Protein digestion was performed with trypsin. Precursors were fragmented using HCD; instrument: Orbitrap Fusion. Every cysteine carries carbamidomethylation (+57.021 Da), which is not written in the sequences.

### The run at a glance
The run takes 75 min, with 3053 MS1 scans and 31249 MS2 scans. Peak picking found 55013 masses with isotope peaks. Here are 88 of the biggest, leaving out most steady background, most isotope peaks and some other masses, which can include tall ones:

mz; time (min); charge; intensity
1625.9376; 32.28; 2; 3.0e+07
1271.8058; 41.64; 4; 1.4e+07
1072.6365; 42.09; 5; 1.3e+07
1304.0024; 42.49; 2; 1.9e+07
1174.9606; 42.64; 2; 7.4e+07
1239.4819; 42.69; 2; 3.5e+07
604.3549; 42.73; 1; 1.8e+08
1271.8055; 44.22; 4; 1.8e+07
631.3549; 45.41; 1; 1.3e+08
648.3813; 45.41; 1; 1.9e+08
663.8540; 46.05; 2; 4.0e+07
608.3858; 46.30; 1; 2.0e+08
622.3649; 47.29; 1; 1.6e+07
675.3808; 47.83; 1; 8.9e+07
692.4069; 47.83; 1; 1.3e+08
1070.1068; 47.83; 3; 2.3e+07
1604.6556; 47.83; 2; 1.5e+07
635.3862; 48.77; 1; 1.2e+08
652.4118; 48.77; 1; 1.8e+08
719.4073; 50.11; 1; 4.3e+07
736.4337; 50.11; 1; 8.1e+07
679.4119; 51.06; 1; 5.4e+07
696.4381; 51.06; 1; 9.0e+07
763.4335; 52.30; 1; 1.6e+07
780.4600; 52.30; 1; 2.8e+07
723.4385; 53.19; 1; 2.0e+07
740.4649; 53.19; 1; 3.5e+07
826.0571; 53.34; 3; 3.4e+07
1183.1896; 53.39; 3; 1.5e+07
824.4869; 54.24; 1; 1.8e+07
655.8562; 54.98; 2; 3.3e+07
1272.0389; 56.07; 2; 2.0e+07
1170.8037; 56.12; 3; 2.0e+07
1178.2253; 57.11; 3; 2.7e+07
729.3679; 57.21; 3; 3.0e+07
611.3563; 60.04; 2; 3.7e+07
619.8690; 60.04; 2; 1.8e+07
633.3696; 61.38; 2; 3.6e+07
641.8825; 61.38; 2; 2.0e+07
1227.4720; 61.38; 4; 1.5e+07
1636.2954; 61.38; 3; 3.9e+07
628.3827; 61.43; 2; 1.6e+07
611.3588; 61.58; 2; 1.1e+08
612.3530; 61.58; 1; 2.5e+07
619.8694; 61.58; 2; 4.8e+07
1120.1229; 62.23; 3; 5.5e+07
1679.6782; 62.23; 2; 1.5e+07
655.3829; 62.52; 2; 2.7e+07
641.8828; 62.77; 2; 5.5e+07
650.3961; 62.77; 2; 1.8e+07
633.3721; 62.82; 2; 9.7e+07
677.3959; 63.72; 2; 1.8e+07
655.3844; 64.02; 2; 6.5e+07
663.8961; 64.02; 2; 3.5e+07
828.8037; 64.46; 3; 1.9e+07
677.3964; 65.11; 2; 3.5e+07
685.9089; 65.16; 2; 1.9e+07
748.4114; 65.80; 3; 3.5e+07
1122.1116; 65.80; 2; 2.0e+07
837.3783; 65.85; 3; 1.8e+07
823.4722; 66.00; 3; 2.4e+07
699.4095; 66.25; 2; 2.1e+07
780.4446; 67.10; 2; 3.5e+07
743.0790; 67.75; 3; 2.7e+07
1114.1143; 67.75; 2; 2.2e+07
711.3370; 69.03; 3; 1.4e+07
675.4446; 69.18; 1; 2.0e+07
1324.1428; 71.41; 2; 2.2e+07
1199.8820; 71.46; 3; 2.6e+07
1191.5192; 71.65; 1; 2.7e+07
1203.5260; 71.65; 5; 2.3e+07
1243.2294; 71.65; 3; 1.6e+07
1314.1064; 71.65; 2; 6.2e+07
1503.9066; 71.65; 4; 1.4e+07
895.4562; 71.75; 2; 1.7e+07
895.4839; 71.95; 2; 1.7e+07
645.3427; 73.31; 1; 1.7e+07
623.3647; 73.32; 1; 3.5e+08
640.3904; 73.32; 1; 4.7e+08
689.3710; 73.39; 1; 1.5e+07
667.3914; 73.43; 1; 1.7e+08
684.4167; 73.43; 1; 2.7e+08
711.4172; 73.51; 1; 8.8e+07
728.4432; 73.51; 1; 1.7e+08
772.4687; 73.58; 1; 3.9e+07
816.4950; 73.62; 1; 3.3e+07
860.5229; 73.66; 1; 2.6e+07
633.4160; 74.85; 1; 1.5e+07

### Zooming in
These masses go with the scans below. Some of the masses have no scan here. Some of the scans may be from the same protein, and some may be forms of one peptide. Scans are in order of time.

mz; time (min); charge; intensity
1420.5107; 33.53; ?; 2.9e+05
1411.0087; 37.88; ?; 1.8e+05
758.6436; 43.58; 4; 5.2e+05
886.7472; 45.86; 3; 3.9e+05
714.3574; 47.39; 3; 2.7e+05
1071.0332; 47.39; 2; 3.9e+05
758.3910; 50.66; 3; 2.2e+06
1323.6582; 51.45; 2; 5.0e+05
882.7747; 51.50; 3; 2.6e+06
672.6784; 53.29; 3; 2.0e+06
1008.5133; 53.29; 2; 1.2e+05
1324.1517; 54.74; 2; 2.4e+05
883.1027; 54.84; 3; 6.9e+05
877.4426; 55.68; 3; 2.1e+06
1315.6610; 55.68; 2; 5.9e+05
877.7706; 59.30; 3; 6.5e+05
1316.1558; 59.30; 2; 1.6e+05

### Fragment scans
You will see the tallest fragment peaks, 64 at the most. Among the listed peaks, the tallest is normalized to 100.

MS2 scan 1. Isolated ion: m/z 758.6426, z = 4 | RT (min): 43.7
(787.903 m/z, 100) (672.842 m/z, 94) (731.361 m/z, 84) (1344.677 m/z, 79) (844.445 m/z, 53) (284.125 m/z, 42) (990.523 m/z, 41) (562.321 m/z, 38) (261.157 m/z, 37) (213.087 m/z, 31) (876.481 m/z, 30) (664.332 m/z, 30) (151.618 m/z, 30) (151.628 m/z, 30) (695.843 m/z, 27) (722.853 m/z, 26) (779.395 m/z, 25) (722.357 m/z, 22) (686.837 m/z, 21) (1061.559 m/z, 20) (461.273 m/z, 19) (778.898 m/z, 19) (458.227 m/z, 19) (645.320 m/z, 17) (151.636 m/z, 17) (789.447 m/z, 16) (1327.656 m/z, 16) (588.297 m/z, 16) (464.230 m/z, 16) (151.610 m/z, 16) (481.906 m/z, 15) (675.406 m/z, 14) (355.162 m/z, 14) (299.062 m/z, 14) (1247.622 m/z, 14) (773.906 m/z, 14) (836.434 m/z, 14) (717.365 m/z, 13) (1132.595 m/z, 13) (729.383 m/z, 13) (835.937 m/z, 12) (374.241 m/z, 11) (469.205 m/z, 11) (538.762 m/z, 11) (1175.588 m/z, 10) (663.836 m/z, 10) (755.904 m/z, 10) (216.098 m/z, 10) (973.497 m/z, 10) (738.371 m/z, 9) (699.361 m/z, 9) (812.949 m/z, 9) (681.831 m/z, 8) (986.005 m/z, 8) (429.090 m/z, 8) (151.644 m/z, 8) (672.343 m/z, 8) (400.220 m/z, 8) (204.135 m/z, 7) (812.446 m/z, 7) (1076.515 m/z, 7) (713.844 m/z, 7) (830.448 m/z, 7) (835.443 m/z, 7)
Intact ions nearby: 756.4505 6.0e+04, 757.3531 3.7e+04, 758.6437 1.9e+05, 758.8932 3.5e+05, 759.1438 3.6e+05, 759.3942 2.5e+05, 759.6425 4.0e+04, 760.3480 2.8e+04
Fragment matches: y2 +GK at 204.135; y3 +G at 261.157; y4 +I at 374.241; y5 +S at 461.273; y6 +T at 562.321; y7 +I at 675.406; y8 +N at 789.447; y9 +S at 876.481; y10 +N at 990.523; y11 +A at 1061.559; y12 +A at 1132.595; y13 +D at 1247.622; y14 +P at 1344.677; y14^2 at 672.842; y15^2 +L at 729.383; b6 at 672.343; b10 at 1076.515; b10^2 at 538.762; b11 +V at 1175.588; b11^2 at 588.297; b12^2 +N at 645.320; b13^2 +T at 695.843; b13^3 at 464.230; b14^2 +A at 731.361; b15^2 +L at 787.903; b16^2 +L at 844.445; b19^2 +PDA at 986.005; y10-NH3 at 973.497; y14-NH3 at 1327.656; y14-H2O^2 at 663.836; y14-NH3^2 at 664.332; y17-H2O^2 at 812.446; b13-H2O^2 at 686.837; b14-H2O^2 at 722.357; b14-NH3^2 at 722.853; b15-H2O^2 at 778.898; b15-NH3^2 at 779.395; b16-H2O^2 at 835.443; b16-NH3^2 at 835.937; internal PD at 213.087; internal NT at 216.098; internal PDA at 284.125; internal PDAA at 355.162; internal NTAL at 400.220; internal PDAAN at 469.205; y17-H2O^2 isotope at 812.949; b16-NH3^2 isotope at 836.434
Proposed peptide: RTKNGDSGM[Oxidation]LVNTALLPDAANSNITSIGGK (99%)

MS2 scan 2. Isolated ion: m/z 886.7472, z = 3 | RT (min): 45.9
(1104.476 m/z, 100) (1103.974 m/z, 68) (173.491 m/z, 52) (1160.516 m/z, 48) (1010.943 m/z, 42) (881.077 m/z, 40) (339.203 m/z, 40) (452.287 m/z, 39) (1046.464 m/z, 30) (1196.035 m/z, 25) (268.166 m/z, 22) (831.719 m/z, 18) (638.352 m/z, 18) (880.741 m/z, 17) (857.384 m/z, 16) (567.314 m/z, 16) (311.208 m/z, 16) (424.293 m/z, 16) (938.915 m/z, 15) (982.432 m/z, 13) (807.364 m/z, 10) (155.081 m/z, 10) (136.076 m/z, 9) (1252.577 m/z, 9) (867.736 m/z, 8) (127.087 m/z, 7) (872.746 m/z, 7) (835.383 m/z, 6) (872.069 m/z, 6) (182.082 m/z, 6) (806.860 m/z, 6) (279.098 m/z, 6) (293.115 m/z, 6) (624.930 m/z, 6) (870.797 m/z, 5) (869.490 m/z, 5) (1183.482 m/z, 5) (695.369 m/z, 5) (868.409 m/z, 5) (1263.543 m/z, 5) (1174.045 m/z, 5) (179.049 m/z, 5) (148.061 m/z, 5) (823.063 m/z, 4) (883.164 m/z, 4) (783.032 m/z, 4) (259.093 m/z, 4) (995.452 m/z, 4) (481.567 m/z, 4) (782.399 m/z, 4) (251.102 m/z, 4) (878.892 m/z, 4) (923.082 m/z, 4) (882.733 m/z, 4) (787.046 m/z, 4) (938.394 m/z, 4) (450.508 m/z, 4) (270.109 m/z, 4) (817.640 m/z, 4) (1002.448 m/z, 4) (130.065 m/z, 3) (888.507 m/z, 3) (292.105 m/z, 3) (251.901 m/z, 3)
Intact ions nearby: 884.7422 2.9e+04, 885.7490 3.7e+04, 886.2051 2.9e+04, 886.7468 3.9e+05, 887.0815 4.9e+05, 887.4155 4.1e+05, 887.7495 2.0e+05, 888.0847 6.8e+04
Fragment matches: y15^2 at 806.860; y16^2 +T at 857.384; y17^2 +Y at 938.915; y18^2 +S at 982.432; y19^2 +G at 1010.943; y20^2 +A at 1046.464; y21^2 +D at 1103.974; y22^2 +I at 1160.516; y23^2 +A at 1196.035; y24^2 +L at 1252.577; y24^3 at 835.383; y25^3 +P at 867.736; b2 +GP at 155.081; b3 +L at 268.166; b4 +A at 339.203; b5 +I at 452.287; b6 +D at 567.314; b7 +A at 638.352; b8 +G at 695.369; b9 +S at 782.399; b21^2 at 995.452; a2 at 127.087; a4 at 311.208; a5 at 424.293; precursor-H2O^3 at 880.741; precursor-NH3^3 at 881.077; internal SY at 251.102; imm(Y) at 136.076; y15^2 isotope at 807.364; y21^2 isotope at 1104.476
Proposed peptide: GPLAIDAGSYTGSSGGYNSPHNKNFF (90%)

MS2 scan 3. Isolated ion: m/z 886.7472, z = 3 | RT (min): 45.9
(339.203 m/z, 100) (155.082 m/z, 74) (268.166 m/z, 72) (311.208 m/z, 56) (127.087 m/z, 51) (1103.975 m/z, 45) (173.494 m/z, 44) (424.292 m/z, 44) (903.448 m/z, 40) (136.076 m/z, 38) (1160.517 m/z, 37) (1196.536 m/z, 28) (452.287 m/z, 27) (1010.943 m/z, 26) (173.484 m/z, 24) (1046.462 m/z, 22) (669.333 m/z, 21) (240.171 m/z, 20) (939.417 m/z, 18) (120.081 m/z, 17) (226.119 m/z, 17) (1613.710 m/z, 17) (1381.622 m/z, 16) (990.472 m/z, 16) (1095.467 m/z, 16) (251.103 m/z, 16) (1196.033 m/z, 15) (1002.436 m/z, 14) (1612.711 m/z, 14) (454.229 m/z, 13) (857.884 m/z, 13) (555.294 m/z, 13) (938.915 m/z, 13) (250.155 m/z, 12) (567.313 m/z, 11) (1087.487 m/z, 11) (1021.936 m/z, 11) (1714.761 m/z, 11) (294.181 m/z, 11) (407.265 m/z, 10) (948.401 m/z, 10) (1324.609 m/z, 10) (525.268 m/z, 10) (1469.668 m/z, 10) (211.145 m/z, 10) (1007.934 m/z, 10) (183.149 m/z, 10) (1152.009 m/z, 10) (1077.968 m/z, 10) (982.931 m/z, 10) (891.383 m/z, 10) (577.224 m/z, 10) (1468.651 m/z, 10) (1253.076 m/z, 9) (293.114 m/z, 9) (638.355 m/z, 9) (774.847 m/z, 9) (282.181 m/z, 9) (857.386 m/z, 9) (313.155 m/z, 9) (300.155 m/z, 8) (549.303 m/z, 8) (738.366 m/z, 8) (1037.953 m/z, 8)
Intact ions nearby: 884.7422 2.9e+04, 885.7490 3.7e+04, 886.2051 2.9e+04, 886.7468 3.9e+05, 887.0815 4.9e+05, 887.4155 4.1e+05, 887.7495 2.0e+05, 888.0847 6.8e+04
Same precursor as scan 2 and at about the same time. Shared peaks include that scan's b7, y16^2, y17^2, y19^2, y20^2, y21^2, y22^2 and y23^2.
Fragment matches: y2 +FF at 313.155; y4 +KN at 555.294; y5 +N at 669.333; y7 +PH at 903.448; y8 +S at 990.472; y11 +GYN at 1324.609; y12 +G at 1381.622; y13 +S at 1468.651; y15 +GS at 1612.711; y16^2 +T at 857.386; y17^2 +Y at 938.915; y19^2 +GS at 1010.943; y20^2 +A at 1046.462; y21^2 +D at 1103.975; y22^2 +I at 1160.517; y23^2 +A at 1196.033; b2 +GP at 155.082; b3 +L at 268.166; b4 +A at 339.203; b5 +I at 452.287; b6 +D at 567.313; b7 +A at 638.355; y9-NH3 at 1087.487; y19-NH3^2 at 1002.436; y20-NH3^2 at 1037.953; y21-NH3^2 at 1095.467; y22-NH3^2 at 1152.009; b3-H2O at 250.155; b6-H2O at 549.303; a2 at 127.087; a3 at 240.171; a4 at 311.208; a5 at 424.292; internal PL-CO at 183.149; internal PL at 211.145; internal SY at 251.103; internal PLA at 282.181; internal AID at 300.155; internal PHNKNF at 738.366; imm(F) at 120.081; imm(Y) at 136.076; y16^2 isotope at 857.884; y17^2 isotope at 939.417; y23^2 isotope at 1196.536; y15 isotope at 1613.710
Proposed peptide: GPLAIDAGSYTGSSGGYNSPHNKNFF (99%)

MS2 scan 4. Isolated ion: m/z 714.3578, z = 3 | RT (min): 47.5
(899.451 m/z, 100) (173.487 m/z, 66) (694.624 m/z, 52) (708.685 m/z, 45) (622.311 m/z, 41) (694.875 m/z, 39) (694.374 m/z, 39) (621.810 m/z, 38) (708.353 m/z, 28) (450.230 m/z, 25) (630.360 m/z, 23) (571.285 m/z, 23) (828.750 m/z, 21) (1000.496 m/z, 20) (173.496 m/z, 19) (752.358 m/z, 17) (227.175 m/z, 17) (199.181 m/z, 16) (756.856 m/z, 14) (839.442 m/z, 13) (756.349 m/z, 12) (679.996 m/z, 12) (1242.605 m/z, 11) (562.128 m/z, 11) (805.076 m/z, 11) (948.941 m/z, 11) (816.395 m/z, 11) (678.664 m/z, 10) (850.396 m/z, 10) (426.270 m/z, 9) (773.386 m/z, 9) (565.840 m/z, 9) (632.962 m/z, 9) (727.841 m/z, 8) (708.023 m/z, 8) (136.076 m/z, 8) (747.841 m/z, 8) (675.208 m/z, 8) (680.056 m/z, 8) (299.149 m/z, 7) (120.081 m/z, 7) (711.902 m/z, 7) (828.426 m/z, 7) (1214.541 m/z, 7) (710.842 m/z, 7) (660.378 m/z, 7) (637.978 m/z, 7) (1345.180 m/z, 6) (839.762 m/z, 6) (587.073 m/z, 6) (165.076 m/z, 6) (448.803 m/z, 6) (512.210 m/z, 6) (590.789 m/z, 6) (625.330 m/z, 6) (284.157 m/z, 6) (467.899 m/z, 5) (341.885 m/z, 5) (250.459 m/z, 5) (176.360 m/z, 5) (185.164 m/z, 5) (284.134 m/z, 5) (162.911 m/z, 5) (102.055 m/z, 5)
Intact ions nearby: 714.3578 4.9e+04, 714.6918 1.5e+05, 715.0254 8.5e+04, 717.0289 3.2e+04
Fragment matches: y7^2 at 450.230; y8 +T at 1000.496; y10^2 +NQ at 621.810; y12^2 +PD at 727.841; y13^2 +G at 756.349; b2 +IL at 227.175; b4 +AQ at 426.270; b6 +GF at 630.360; b9 +GPD at 899.451; b12 +NQT at 1242.605; y13-NH3^2 at 747.841; y17-H2O^2 at 948.941; a2 at 199.181; precursor-H2O^3 at 708.353; precursor-NH3^3 at 708.685; imm(F) at 120.081; imm(Y) at 136.076; y10^2 isotope at 622.311; y13^2 isotope at 756.856
Proposed peptide: ILAQGFGPDNQTPDYTYLK (90%)

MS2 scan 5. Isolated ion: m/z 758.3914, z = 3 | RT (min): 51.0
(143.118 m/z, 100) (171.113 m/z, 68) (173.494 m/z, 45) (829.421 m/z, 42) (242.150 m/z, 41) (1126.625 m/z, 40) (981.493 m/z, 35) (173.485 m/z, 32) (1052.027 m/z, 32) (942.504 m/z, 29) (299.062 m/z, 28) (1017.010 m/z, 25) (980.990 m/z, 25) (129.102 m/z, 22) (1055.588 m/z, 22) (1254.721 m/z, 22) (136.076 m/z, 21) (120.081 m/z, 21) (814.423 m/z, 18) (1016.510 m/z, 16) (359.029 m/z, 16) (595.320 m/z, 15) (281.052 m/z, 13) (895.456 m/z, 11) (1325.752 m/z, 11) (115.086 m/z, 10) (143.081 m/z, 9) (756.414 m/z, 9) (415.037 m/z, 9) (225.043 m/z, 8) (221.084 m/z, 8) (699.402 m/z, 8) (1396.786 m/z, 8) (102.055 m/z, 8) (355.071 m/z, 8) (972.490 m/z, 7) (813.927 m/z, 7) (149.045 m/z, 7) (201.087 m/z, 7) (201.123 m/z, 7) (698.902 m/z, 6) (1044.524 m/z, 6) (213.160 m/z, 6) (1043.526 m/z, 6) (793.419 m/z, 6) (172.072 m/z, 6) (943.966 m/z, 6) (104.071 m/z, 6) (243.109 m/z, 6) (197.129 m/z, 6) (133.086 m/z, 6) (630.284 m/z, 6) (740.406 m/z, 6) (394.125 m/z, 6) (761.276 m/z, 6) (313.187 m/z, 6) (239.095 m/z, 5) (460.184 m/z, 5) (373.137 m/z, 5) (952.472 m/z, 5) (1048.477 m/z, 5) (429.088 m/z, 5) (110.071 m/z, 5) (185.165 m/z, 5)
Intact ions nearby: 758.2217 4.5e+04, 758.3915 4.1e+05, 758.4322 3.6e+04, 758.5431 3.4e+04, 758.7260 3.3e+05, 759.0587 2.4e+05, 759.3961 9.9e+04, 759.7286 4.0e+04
Fragment matches: y4 at 595.320; y6 +AY at 829.421; y7 +L at 942.504; y8 +L at 1055.588; y9 +A at 1126.625; y10 +K at 1254.721; y11 +A at 1325.752; y12 +A at 1396.786; y12^2 at 698.902; y13^2 +D at 756.414; y14^2 +D at 813.927; y15^2 +Y at 895.456; y16^2 +N at 952.472; y17^2 +G at 980.990; y18^2 +A at 1016.510; y19^2 +A at 1052.027; b2 +AV at 171.113; b3 +A at 242.150; b4 +A at 313.187; y1-H2O at 129.102; y16-NH3^2 at 943.966; b7-NH3 at 630.284; a2 at 143.118; internal AA-CO at 115.086; internal AA at 143.081; internal GN at 172.072; internal AGN at 243.109; internal DDAA at 373.137; internal YDD at 394.125; imm(E) at 102.055; imm(Y) at 136.076; y12^2 isotope at 699.402; y17^2 isotope at 981.493; y18^2 isotope at 1017.010
Proposed peptide: AVAAGNYDDAAKALLAYYREK (99%)

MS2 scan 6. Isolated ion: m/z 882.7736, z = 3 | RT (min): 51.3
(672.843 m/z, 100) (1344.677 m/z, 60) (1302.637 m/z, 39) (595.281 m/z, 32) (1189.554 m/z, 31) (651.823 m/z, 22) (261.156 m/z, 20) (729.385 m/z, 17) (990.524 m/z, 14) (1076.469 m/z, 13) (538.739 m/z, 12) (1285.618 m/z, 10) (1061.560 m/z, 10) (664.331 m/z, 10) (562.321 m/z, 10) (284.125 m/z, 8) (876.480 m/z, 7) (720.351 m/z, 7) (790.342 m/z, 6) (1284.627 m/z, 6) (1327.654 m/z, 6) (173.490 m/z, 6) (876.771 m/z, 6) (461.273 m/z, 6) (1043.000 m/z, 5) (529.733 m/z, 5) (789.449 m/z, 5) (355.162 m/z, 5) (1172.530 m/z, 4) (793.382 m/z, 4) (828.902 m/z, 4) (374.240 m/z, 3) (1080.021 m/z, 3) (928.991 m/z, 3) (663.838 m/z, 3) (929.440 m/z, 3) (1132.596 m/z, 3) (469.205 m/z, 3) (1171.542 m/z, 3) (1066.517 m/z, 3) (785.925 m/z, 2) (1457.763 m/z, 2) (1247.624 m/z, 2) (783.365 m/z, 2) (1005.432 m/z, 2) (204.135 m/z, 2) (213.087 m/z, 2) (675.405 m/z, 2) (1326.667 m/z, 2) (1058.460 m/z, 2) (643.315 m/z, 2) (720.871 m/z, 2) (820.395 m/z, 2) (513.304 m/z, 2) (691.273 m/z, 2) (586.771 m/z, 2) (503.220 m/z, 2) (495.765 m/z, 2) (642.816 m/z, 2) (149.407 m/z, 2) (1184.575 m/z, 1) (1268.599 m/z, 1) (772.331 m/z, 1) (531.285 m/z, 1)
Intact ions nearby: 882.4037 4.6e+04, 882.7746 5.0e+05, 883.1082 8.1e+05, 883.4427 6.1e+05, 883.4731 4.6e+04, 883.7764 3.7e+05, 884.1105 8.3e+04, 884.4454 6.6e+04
Relative to scan 1, this peptide measures about 385.24 Da lighter. The peaks in common include that scan's y9, y10, y11, y12, y13, y14, y14^2 and y15^2. Moved by the same mass: that scan's b10 to 691.273 (b7 here), b11 to 790.342 (b8 here).
Fragment matches: y2 +GK at 204.135; y3 +G at 261.156; y4 +I at 374.240; y5 +S at 461.273; y6 +T at 562.321; y7 +I at 675.405; y8 +N at 789.449; y9 +S at 876.480; y10 +N at 990.524; y10^2 at 495.765; y11 +A at 1061.560; y11^2 at 531.285; y12 +A at 1132.596; y13 +D at 1247.624; y14 +P at 1344.677; y14^2 at 672.843; y15 +L at 1457.763; y15^2 at 729.385; y16^2 +L at 785.925; y19^2 +NTA at 928.991; b7 at 691.273; b8 +V at 790.342; b10 +NT at 1005.432; b11 +A at 1076.469; b12 +L at 1189.554; b13 +L at 1302.637; y14-H2O at 1326.667; y14-NH3 at 1327.654; y14-H2O^2 at 663.838; y14-NH3^2 at 664.331; y15-NH3^2 at 720.871; b8-H2O at 772.331; b11-H2O at 1058.460; b12-H2O at 1171.542; b12-NH3 at 1172.530; b13-H2O at 1284.627; b13-NH3 at 1285.618; precursor-H2O^3 at 876.771; internal PD at 213.087; internal PDA at 284.125; internal PDAA at 355.162; internal PDAAN at 469.205
Proposed peptide: NGDSGM[Oxidation]LVNTALLPDAANSNITSIGGK (99%)

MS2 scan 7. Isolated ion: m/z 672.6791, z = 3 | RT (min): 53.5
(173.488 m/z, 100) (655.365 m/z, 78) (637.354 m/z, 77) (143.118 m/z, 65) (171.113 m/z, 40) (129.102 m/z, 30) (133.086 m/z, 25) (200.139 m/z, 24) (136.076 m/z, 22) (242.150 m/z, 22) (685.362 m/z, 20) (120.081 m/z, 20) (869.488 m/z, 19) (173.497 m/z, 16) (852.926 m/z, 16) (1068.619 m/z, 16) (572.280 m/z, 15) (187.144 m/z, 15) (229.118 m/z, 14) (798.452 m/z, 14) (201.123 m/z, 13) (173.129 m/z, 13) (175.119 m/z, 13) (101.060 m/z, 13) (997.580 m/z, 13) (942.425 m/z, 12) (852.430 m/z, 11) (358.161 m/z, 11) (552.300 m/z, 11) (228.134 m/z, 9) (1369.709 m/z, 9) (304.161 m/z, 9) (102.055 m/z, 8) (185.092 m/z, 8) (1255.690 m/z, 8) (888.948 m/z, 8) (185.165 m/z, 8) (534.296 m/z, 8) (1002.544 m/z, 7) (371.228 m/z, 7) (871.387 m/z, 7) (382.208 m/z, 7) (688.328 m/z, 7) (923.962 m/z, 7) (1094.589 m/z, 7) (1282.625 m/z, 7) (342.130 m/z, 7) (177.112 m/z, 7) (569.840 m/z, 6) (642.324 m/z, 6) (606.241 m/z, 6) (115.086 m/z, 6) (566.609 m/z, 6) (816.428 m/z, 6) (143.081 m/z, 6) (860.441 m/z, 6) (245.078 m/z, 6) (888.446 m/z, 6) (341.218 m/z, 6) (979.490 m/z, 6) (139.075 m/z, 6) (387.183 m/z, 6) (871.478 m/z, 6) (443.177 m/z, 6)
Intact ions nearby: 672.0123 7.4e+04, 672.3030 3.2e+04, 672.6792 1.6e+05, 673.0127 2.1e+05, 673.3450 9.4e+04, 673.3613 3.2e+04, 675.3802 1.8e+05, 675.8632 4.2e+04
Compared with scan 5, this peptide measures about 257.14 Da lighter. The peaks in common include that scan's b2 and b3. Moved by the same mass: that scan's y6 to 572.280 (y4 here), y7 to 685.362 (y5 here), y8 to 798.452 (y6 here), y9 to 869.488 (y7 here), y10 to 997.580 (y8 here).
Fragment matches: y1 +R at 175.119; y4 +AYY at 572.280; y5 +L at 685.362; y6 +L at 798.452; y7 +A at 869.488; y8 +K at 997.580; y9 +A at 1068.619; y12 +DDA at 1369.709; y15^2 +GNY at 852.430; b2 +AV at 171.113; b3 +A at 242.150; a2 at 143.118; imm(Y) at 136.076; y15^2 isotope at 852.926
Proposed peptide: AVAAGNYDDAAKALLAYYR (99%)

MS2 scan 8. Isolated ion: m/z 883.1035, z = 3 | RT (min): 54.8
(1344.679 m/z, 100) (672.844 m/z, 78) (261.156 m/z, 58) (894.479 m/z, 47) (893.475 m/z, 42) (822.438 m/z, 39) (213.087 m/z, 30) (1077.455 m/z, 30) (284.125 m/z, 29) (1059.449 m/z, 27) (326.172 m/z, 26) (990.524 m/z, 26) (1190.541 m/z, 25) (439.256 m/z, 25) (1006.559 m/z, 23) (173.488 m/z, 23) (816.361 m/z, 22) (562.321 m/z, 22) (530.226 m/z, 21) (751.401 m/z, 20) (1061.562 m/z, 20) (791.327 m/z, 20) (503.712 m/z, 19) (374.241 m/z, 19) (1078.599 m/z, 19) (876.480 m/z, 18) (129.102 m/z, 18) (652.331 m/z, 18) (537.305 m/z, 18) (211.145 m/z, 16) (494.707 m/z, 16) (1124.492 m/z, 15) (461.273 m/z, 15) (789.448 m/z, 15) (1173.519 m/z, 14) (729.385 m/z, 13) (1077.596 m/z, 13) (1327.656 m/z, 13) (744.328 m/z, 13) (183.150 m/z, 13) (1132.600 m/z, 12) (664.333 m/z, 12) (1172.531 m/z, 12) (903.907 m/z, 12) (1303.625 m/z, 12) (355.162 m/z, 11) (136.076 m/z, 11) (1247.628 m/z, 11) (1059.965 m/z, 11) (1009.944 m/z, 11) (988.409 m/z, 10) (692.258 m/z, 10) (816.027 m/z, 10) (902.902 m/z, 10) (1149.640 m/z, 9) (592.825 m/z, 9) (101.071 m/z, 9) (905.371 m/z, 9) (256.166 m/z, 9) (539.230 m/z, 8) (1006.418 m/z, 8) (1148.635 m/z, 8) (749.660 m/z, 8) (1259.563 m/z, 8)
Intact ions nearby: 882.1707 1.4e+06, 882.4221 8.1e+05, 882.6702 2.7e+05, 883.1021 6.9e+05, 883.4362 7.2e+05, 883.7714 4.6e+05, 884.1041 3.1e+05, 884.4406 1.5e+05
Compared with scan 6, this peptide measures about 0.99 Da heavier. Shared peaks include scan 6's y9, y10, y11, y12, y13, y14, y14^2 and y15^2. Shifted by that mass: scan 6's b7 to 692.258, b8 to 791.327, b10 to 1006.418, b11 to 1077.455, b12 to 1190.541.
Fragment matches: y3 +GGK at 261.156; y4 +I at 374.241; y5 +S at 461.273; y6 +T at 562.321; y8 +NI at 789.448; y9 +S at 876.480; y10 +N at 990.524; y11 +A at 1061.562; y12 +A at 1132.600; y13 +D at 1247.628; y14 +P at 1344.679; y14^2 at 672.844; y15^2 +L at 729.385; b7 at 692.258; b8 +V at 791.327; b9 +N at 905.371; b10 +T at 1006.418; b11 +A at 1077.455; b12 +L at 1190.541; b13 +L at 1303.625; y1-H2O at 129.102; y14-NH3 at 1327.656; y14-NH3^2 at 664.333; b10-H2O at 988.409; b11-H2O at 1059.449; b12-H2O at 1172.531; b12-NH3 at 1173.519; internal LP-CO at 183.150; internal LP at 211.145; internal PD at 213.087; internal PDA at 284.125; internal LPD at 326.172; internal PDAA at 355.162; internal LLPD at 439.256
Proposed peptide: N[Deamidated]GDSGM[Oxidation]LVNTALLPDAANSNITSIGGK (90%)

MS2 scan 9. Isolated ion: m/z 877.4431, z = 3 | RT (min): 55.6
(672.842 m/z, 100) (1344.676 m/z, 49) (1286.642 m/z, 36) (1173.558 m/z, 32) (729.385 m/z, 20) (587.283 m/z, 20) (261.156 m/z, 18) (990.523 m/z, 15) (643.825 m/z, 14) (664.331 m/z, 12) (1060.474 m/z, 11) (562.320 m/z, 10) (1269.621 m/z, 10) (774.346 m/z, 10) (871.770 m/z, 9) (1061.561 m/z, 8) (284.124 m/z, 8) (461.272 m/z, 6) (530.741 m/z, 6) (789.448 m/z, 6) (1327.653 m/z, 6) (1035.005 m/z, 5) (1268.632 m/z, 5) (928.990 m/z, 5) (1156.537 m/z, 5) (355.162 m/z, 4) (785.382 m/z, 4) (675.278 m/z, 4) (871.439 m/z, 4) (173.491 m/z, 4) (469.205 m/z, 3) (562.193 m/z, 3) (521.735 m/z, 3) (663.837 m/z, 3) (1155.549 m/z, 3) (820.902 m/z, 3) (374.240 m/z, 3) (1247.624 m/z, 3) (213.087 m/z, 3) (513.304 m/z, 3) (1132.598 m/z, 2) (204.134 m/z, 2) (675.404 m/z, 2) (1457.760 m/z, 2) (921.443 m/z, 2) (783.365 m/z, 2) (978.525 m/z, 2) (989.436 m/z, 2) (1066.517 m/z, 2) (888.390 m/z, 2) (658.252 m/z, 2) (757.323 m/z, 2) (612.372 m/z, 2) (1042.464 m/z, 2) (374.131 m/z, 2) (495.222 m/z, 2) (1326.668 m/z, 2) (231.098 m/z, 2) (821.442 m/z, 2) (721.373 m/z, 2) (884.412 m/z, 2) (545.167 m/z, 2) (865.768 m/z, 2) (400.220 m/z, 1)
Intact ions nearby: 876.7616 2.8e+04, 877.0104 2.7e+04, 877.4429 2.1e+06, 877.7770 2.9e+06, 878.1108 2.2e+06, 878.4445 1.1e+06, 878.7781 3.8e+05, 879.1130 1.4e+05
Against scan 6, this peptide measures about 15.99 Da lighter. Shared peaks include that scan's y11, y12, y13, y14, y14^2, y15, y15^2 and y19^2. Moved by the same mass: that scan's b7 to 675.278, b8 to 774.346, b10 to 989.436, b11 to 1060.474, b12 to 1173.558.
Fragment matches: y2 +GK at 204.134; y3 +G at 261.156; y4 +I at 374.240; y5 +S at 461.272; y6 +T at 562.320; y7 +I at 675.404; y8 +N at 789.448; y10 +NS at 990.523; y11 +A at 1061.561; y12 +A at 1132.598; y13 +D at 1247.624; y14 +P at 1344.676; y14^2 at 672.842; y15 +L at 1457.760; y15^2 at 729.385; y17^2 +AL at 821.442; y19^2 +NT at 928.990; y20^2 +V at 978.525; b4 at 374.131; b6 +GM at 562.193; b7 +L at 675.278; b8 +V at 774.346; b9 +N at 888.390; b10 +T at 989.436; b11 +A at 1060.474; b12 +L at 1173.558; b13 +L at 1286.642; y14-H2O at 1326.668; y14-NH3 at 1327.653; y14-H2O^2 at 663.837; y14-NH3^2 at 664.331; b6-NH3 at 545.167; b7-NH3 at 658.252; b8-NH3 at 757.323; b11-H2O at 1042.464; b12-H2O at 1155.549; b12-NH3 at 1156.537; b13-H2O at 1268.632; b13-NH3 at 1269.621; precursor-H2O^3 at 871.439; precursor-NH3^3 at 871.770; internal PD at 213.087; internal PDA at 284.124; internal PDAA at 355.162; internal NTAL at 400.220; internal PDAAN at 469.205
Proposed peptide: NGDSGMLVNTALLPDAANSNITSIGGK (99%)

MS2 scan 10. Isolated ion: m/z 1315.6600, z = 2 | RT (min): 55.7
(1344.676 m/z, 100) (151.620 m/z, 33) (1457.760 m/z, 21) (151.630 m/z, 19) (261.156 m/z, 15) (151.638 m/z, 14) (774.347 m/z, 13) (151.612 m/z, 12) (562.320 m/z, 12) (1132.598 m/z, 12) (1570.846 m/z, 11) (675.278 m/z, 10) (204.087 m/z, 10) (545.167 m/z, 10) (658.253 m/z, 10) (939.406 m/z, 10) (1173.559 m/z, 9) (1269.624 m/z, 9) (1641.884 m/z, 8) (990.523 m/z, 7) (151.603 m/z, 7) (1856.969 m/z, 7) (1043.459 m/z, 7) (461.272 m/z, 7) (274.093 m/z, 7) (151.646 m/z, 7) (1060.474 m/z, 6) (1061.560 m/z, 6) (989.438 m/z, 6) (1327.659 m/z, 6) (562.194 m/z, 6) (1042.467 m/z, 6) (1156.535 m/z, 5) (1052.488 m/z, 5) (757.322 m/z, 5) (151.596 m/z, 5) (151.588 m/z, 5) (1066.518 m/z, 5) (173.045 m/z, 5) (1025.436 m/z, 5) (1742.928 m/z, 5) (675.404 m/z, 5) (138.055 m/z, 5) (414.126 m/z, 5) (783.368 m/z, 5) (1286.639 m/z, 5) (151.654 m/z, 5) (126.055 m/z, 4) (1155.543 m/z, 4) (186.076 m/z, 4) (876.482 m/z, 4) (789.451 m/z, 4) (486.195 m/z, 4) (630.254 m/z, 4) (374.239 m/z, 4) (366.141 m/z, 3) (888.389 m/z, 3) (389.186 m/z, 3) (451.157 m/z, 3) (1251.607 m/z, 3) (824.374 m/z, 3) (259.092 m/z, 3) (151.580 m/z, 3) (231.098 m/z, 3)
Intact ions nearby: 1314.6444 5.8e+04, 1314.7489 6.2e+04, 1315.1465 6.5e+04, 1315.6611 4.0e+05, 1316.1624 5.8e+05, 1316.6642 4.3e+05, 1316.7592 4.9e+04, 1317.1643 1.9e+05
Same neutral mass as scan 9, in a different charge state and at about the same time. Shared peaks include scan 9's y6, y7, y8, y10, y11, y12, y14 and y15.
Fragment matches: y3 +GGK at 261.156; y4 +I at 374.239; y5 +S at 461.272; y6 +T at 562.320; y7 +I at 675.404; y8 +N at 789.451; y9 +S at 876.482; y10 +N at 990.523; y11 +A at 1061.560; y12 +A at 1132.598; y14 +PD at 1344.676; y15 +L at 1457.760; y16 +L at 1570.846; y17 +A at 1641.884; y18 +T at 1742.928; y19 +N at 1856.969; b6 at 562.194; b7 +L at 675.278; b8 +V at 774.347; b9 +N at 888.389; b10 +T at 989.438; b11 +A at 1060.474; b12 +L at 1173.559; b13 +L at 1286.639; y14-NH3 at 1327.659; b5-NH3 at 414.126; b6-NH3 at 545.167; b7-NH3 at 658.253; b8-NH3 at 757.322; b11-H2O at 1042.467; b12-H2O at 1155.543; b12-NH3 at 1156.535; b13-NH3 at 1269.624; internal SGML at 389.186
Proposed peptide: NGDSGMLVNTALLPDAANSNITSIGGK (99%)

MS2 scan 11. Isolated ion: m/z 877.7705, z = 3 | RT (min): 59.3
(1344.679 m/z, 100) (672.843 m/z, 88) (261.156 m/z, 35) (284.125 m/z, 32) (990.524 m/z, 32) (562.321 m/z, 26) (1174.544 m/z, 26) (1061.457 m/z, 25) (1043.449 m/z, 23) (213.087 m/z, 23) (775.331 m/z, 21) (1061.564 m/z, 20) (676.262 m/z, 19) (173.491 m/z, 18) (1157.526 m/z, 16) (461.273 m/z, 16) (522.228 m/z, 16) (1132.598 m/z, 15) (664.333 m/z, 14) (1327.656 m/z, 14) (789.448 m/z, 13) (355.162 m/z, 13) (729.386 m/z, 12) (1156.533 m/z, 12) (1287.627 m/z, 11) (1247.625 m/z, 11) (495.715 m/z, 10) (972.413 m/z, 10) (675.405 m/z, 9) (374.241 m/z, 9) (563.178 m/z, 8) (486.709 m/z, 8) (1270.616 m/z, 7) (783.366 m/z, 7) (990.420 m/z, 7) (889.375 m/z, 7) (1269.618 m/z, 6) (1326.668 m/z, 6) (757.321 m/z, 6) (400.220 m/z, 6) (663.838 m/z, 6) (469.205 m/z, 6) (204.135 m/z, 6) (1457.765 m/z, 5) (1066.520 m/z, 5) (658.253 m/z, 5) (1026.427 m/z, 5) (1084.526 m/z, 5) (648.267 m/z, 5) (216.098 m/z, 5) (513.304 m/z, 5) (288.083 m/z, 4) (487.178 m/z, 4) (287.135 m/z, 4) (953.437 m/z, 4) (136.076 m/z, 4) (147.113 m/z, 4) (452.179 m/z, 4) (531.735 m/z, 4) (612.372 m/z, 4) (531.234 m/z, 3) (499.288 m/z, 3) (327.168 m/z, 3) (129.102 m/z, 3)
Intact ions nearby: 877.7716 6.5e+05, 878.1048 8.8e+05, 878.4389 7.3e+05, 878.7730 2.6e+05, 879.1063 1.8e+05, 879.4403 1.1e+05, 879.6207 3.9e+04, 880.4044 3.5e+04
Relative to scan 9, the neutral mass is about 0.98 Da heavier. The peaks in common include that scan's y10, y11, y12, y13, y14, y14^2, y15 and y15^2. Shifted by that mass: scan 9's b6 to 563.178, b7 to 676.262, b8 to 775.331, b9 to 889.375, b10 to 990.420.
Fragment matches: y1 +K at 147.113; y2 +G at 204.135; y3 +G at 261.156; y4 +I at 374.241; y5 +S at 461.273; y6 +T at 562.321; y7 +I at 675.405; y8 +N at 789.448; y10 +NS at 990.524; y11 +A at 1061.564; y12 +A at 1132.598; y13 +D at 1247.625; y14 +P at 1344.679; y14^2 at 672.843; y15 +L at 1457.765; y15^2 at 729.386; b3 +N[Deamidated]GD at 288.083; b6 +SGM at 563.178; b7 +L at 676.262; b8 +V at 775.331; b9 +N at 889.375; b10 +T at 990.420; b11 +A at 1061.457; b12 +L at 1174.544; b13 +L at 1287.627; y1-H2O at 129.102; y14-H2O at 1326.668; y14-NH3 at 1327.656; y14-H2O^2 at 663.838; y14-NH3^2 at 664.333; b7-H2O at 658.253; b8-H2O at 757.321; b10-H2O at 972.413; b11-H2O at 1043.449; b12-H2O at 1156.533; b12-NH3 at 1157.526; b13-H2O at 1269.618; a7 at 648.267; internal PD at 213.087; internal NT at 216.098; internal PDA at 284.125; internal NTA at 287.135; internal PDAA at 355.162; internal NTAL at 400.220; internal PDAAN at 469.205; b13-H2O isotope at 1270.616
Proposed peptide: N[Deamidated]GDSGMLVNTALLPDAANSNITSIGGK (98%)

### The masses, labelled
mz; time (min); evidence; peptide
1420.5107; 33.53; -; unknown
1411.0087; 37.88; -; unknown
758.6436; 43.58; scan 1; RTKNGDSGM[Oxidation]LVNTALLPDAANSNITSIGGK
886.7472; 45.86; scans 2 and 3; GPLAIDAGSYTGSSGGYNSPHNKNFF
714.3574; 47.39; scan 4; ILAQGFGPDNQTPDYTYLK
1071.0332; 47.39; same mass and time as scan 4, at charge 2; ILAQGFGPDNQTPDYTYLK
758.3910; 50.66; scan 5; AVAAGNYDDAAKALLAYYREK
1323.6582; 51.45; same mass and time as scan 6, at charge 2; NGDSGM[Oxidation]LVNTALLPDAANSNITSIGGK
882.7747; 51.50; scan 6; NGDSGM[Oxidation]LVNTALLPDAANSNITSIGGK
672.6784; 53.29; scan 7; AVAAGNYDDAAKALLAYYR
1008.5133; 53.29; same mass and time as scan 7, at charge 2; AVAAGNYDDAAKALLAYYR
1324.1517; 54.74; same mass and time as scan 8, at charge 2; N[Deamidated]GDSGM[Oxidation]LVNTALLPDAANSNITSIGGK
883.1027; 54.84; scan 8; N[Deamidated]GDSGM[Oxidation]LVNTALLPDAANSNITSIGGK
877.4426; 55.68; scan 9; NGDSGMLVNTALLPDAANSNITSIGGK
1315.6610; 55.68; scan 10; NGDSGMLVNTALLPDAANSNITSIGGK
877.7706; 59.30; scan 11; N[Deamidated]GDSGMLVNTALLPDAANSNITSIGGK
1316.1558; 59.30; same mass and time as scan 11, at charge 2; N[Deamidated]GDSGMLVNTALLPDAANSNITSIGGK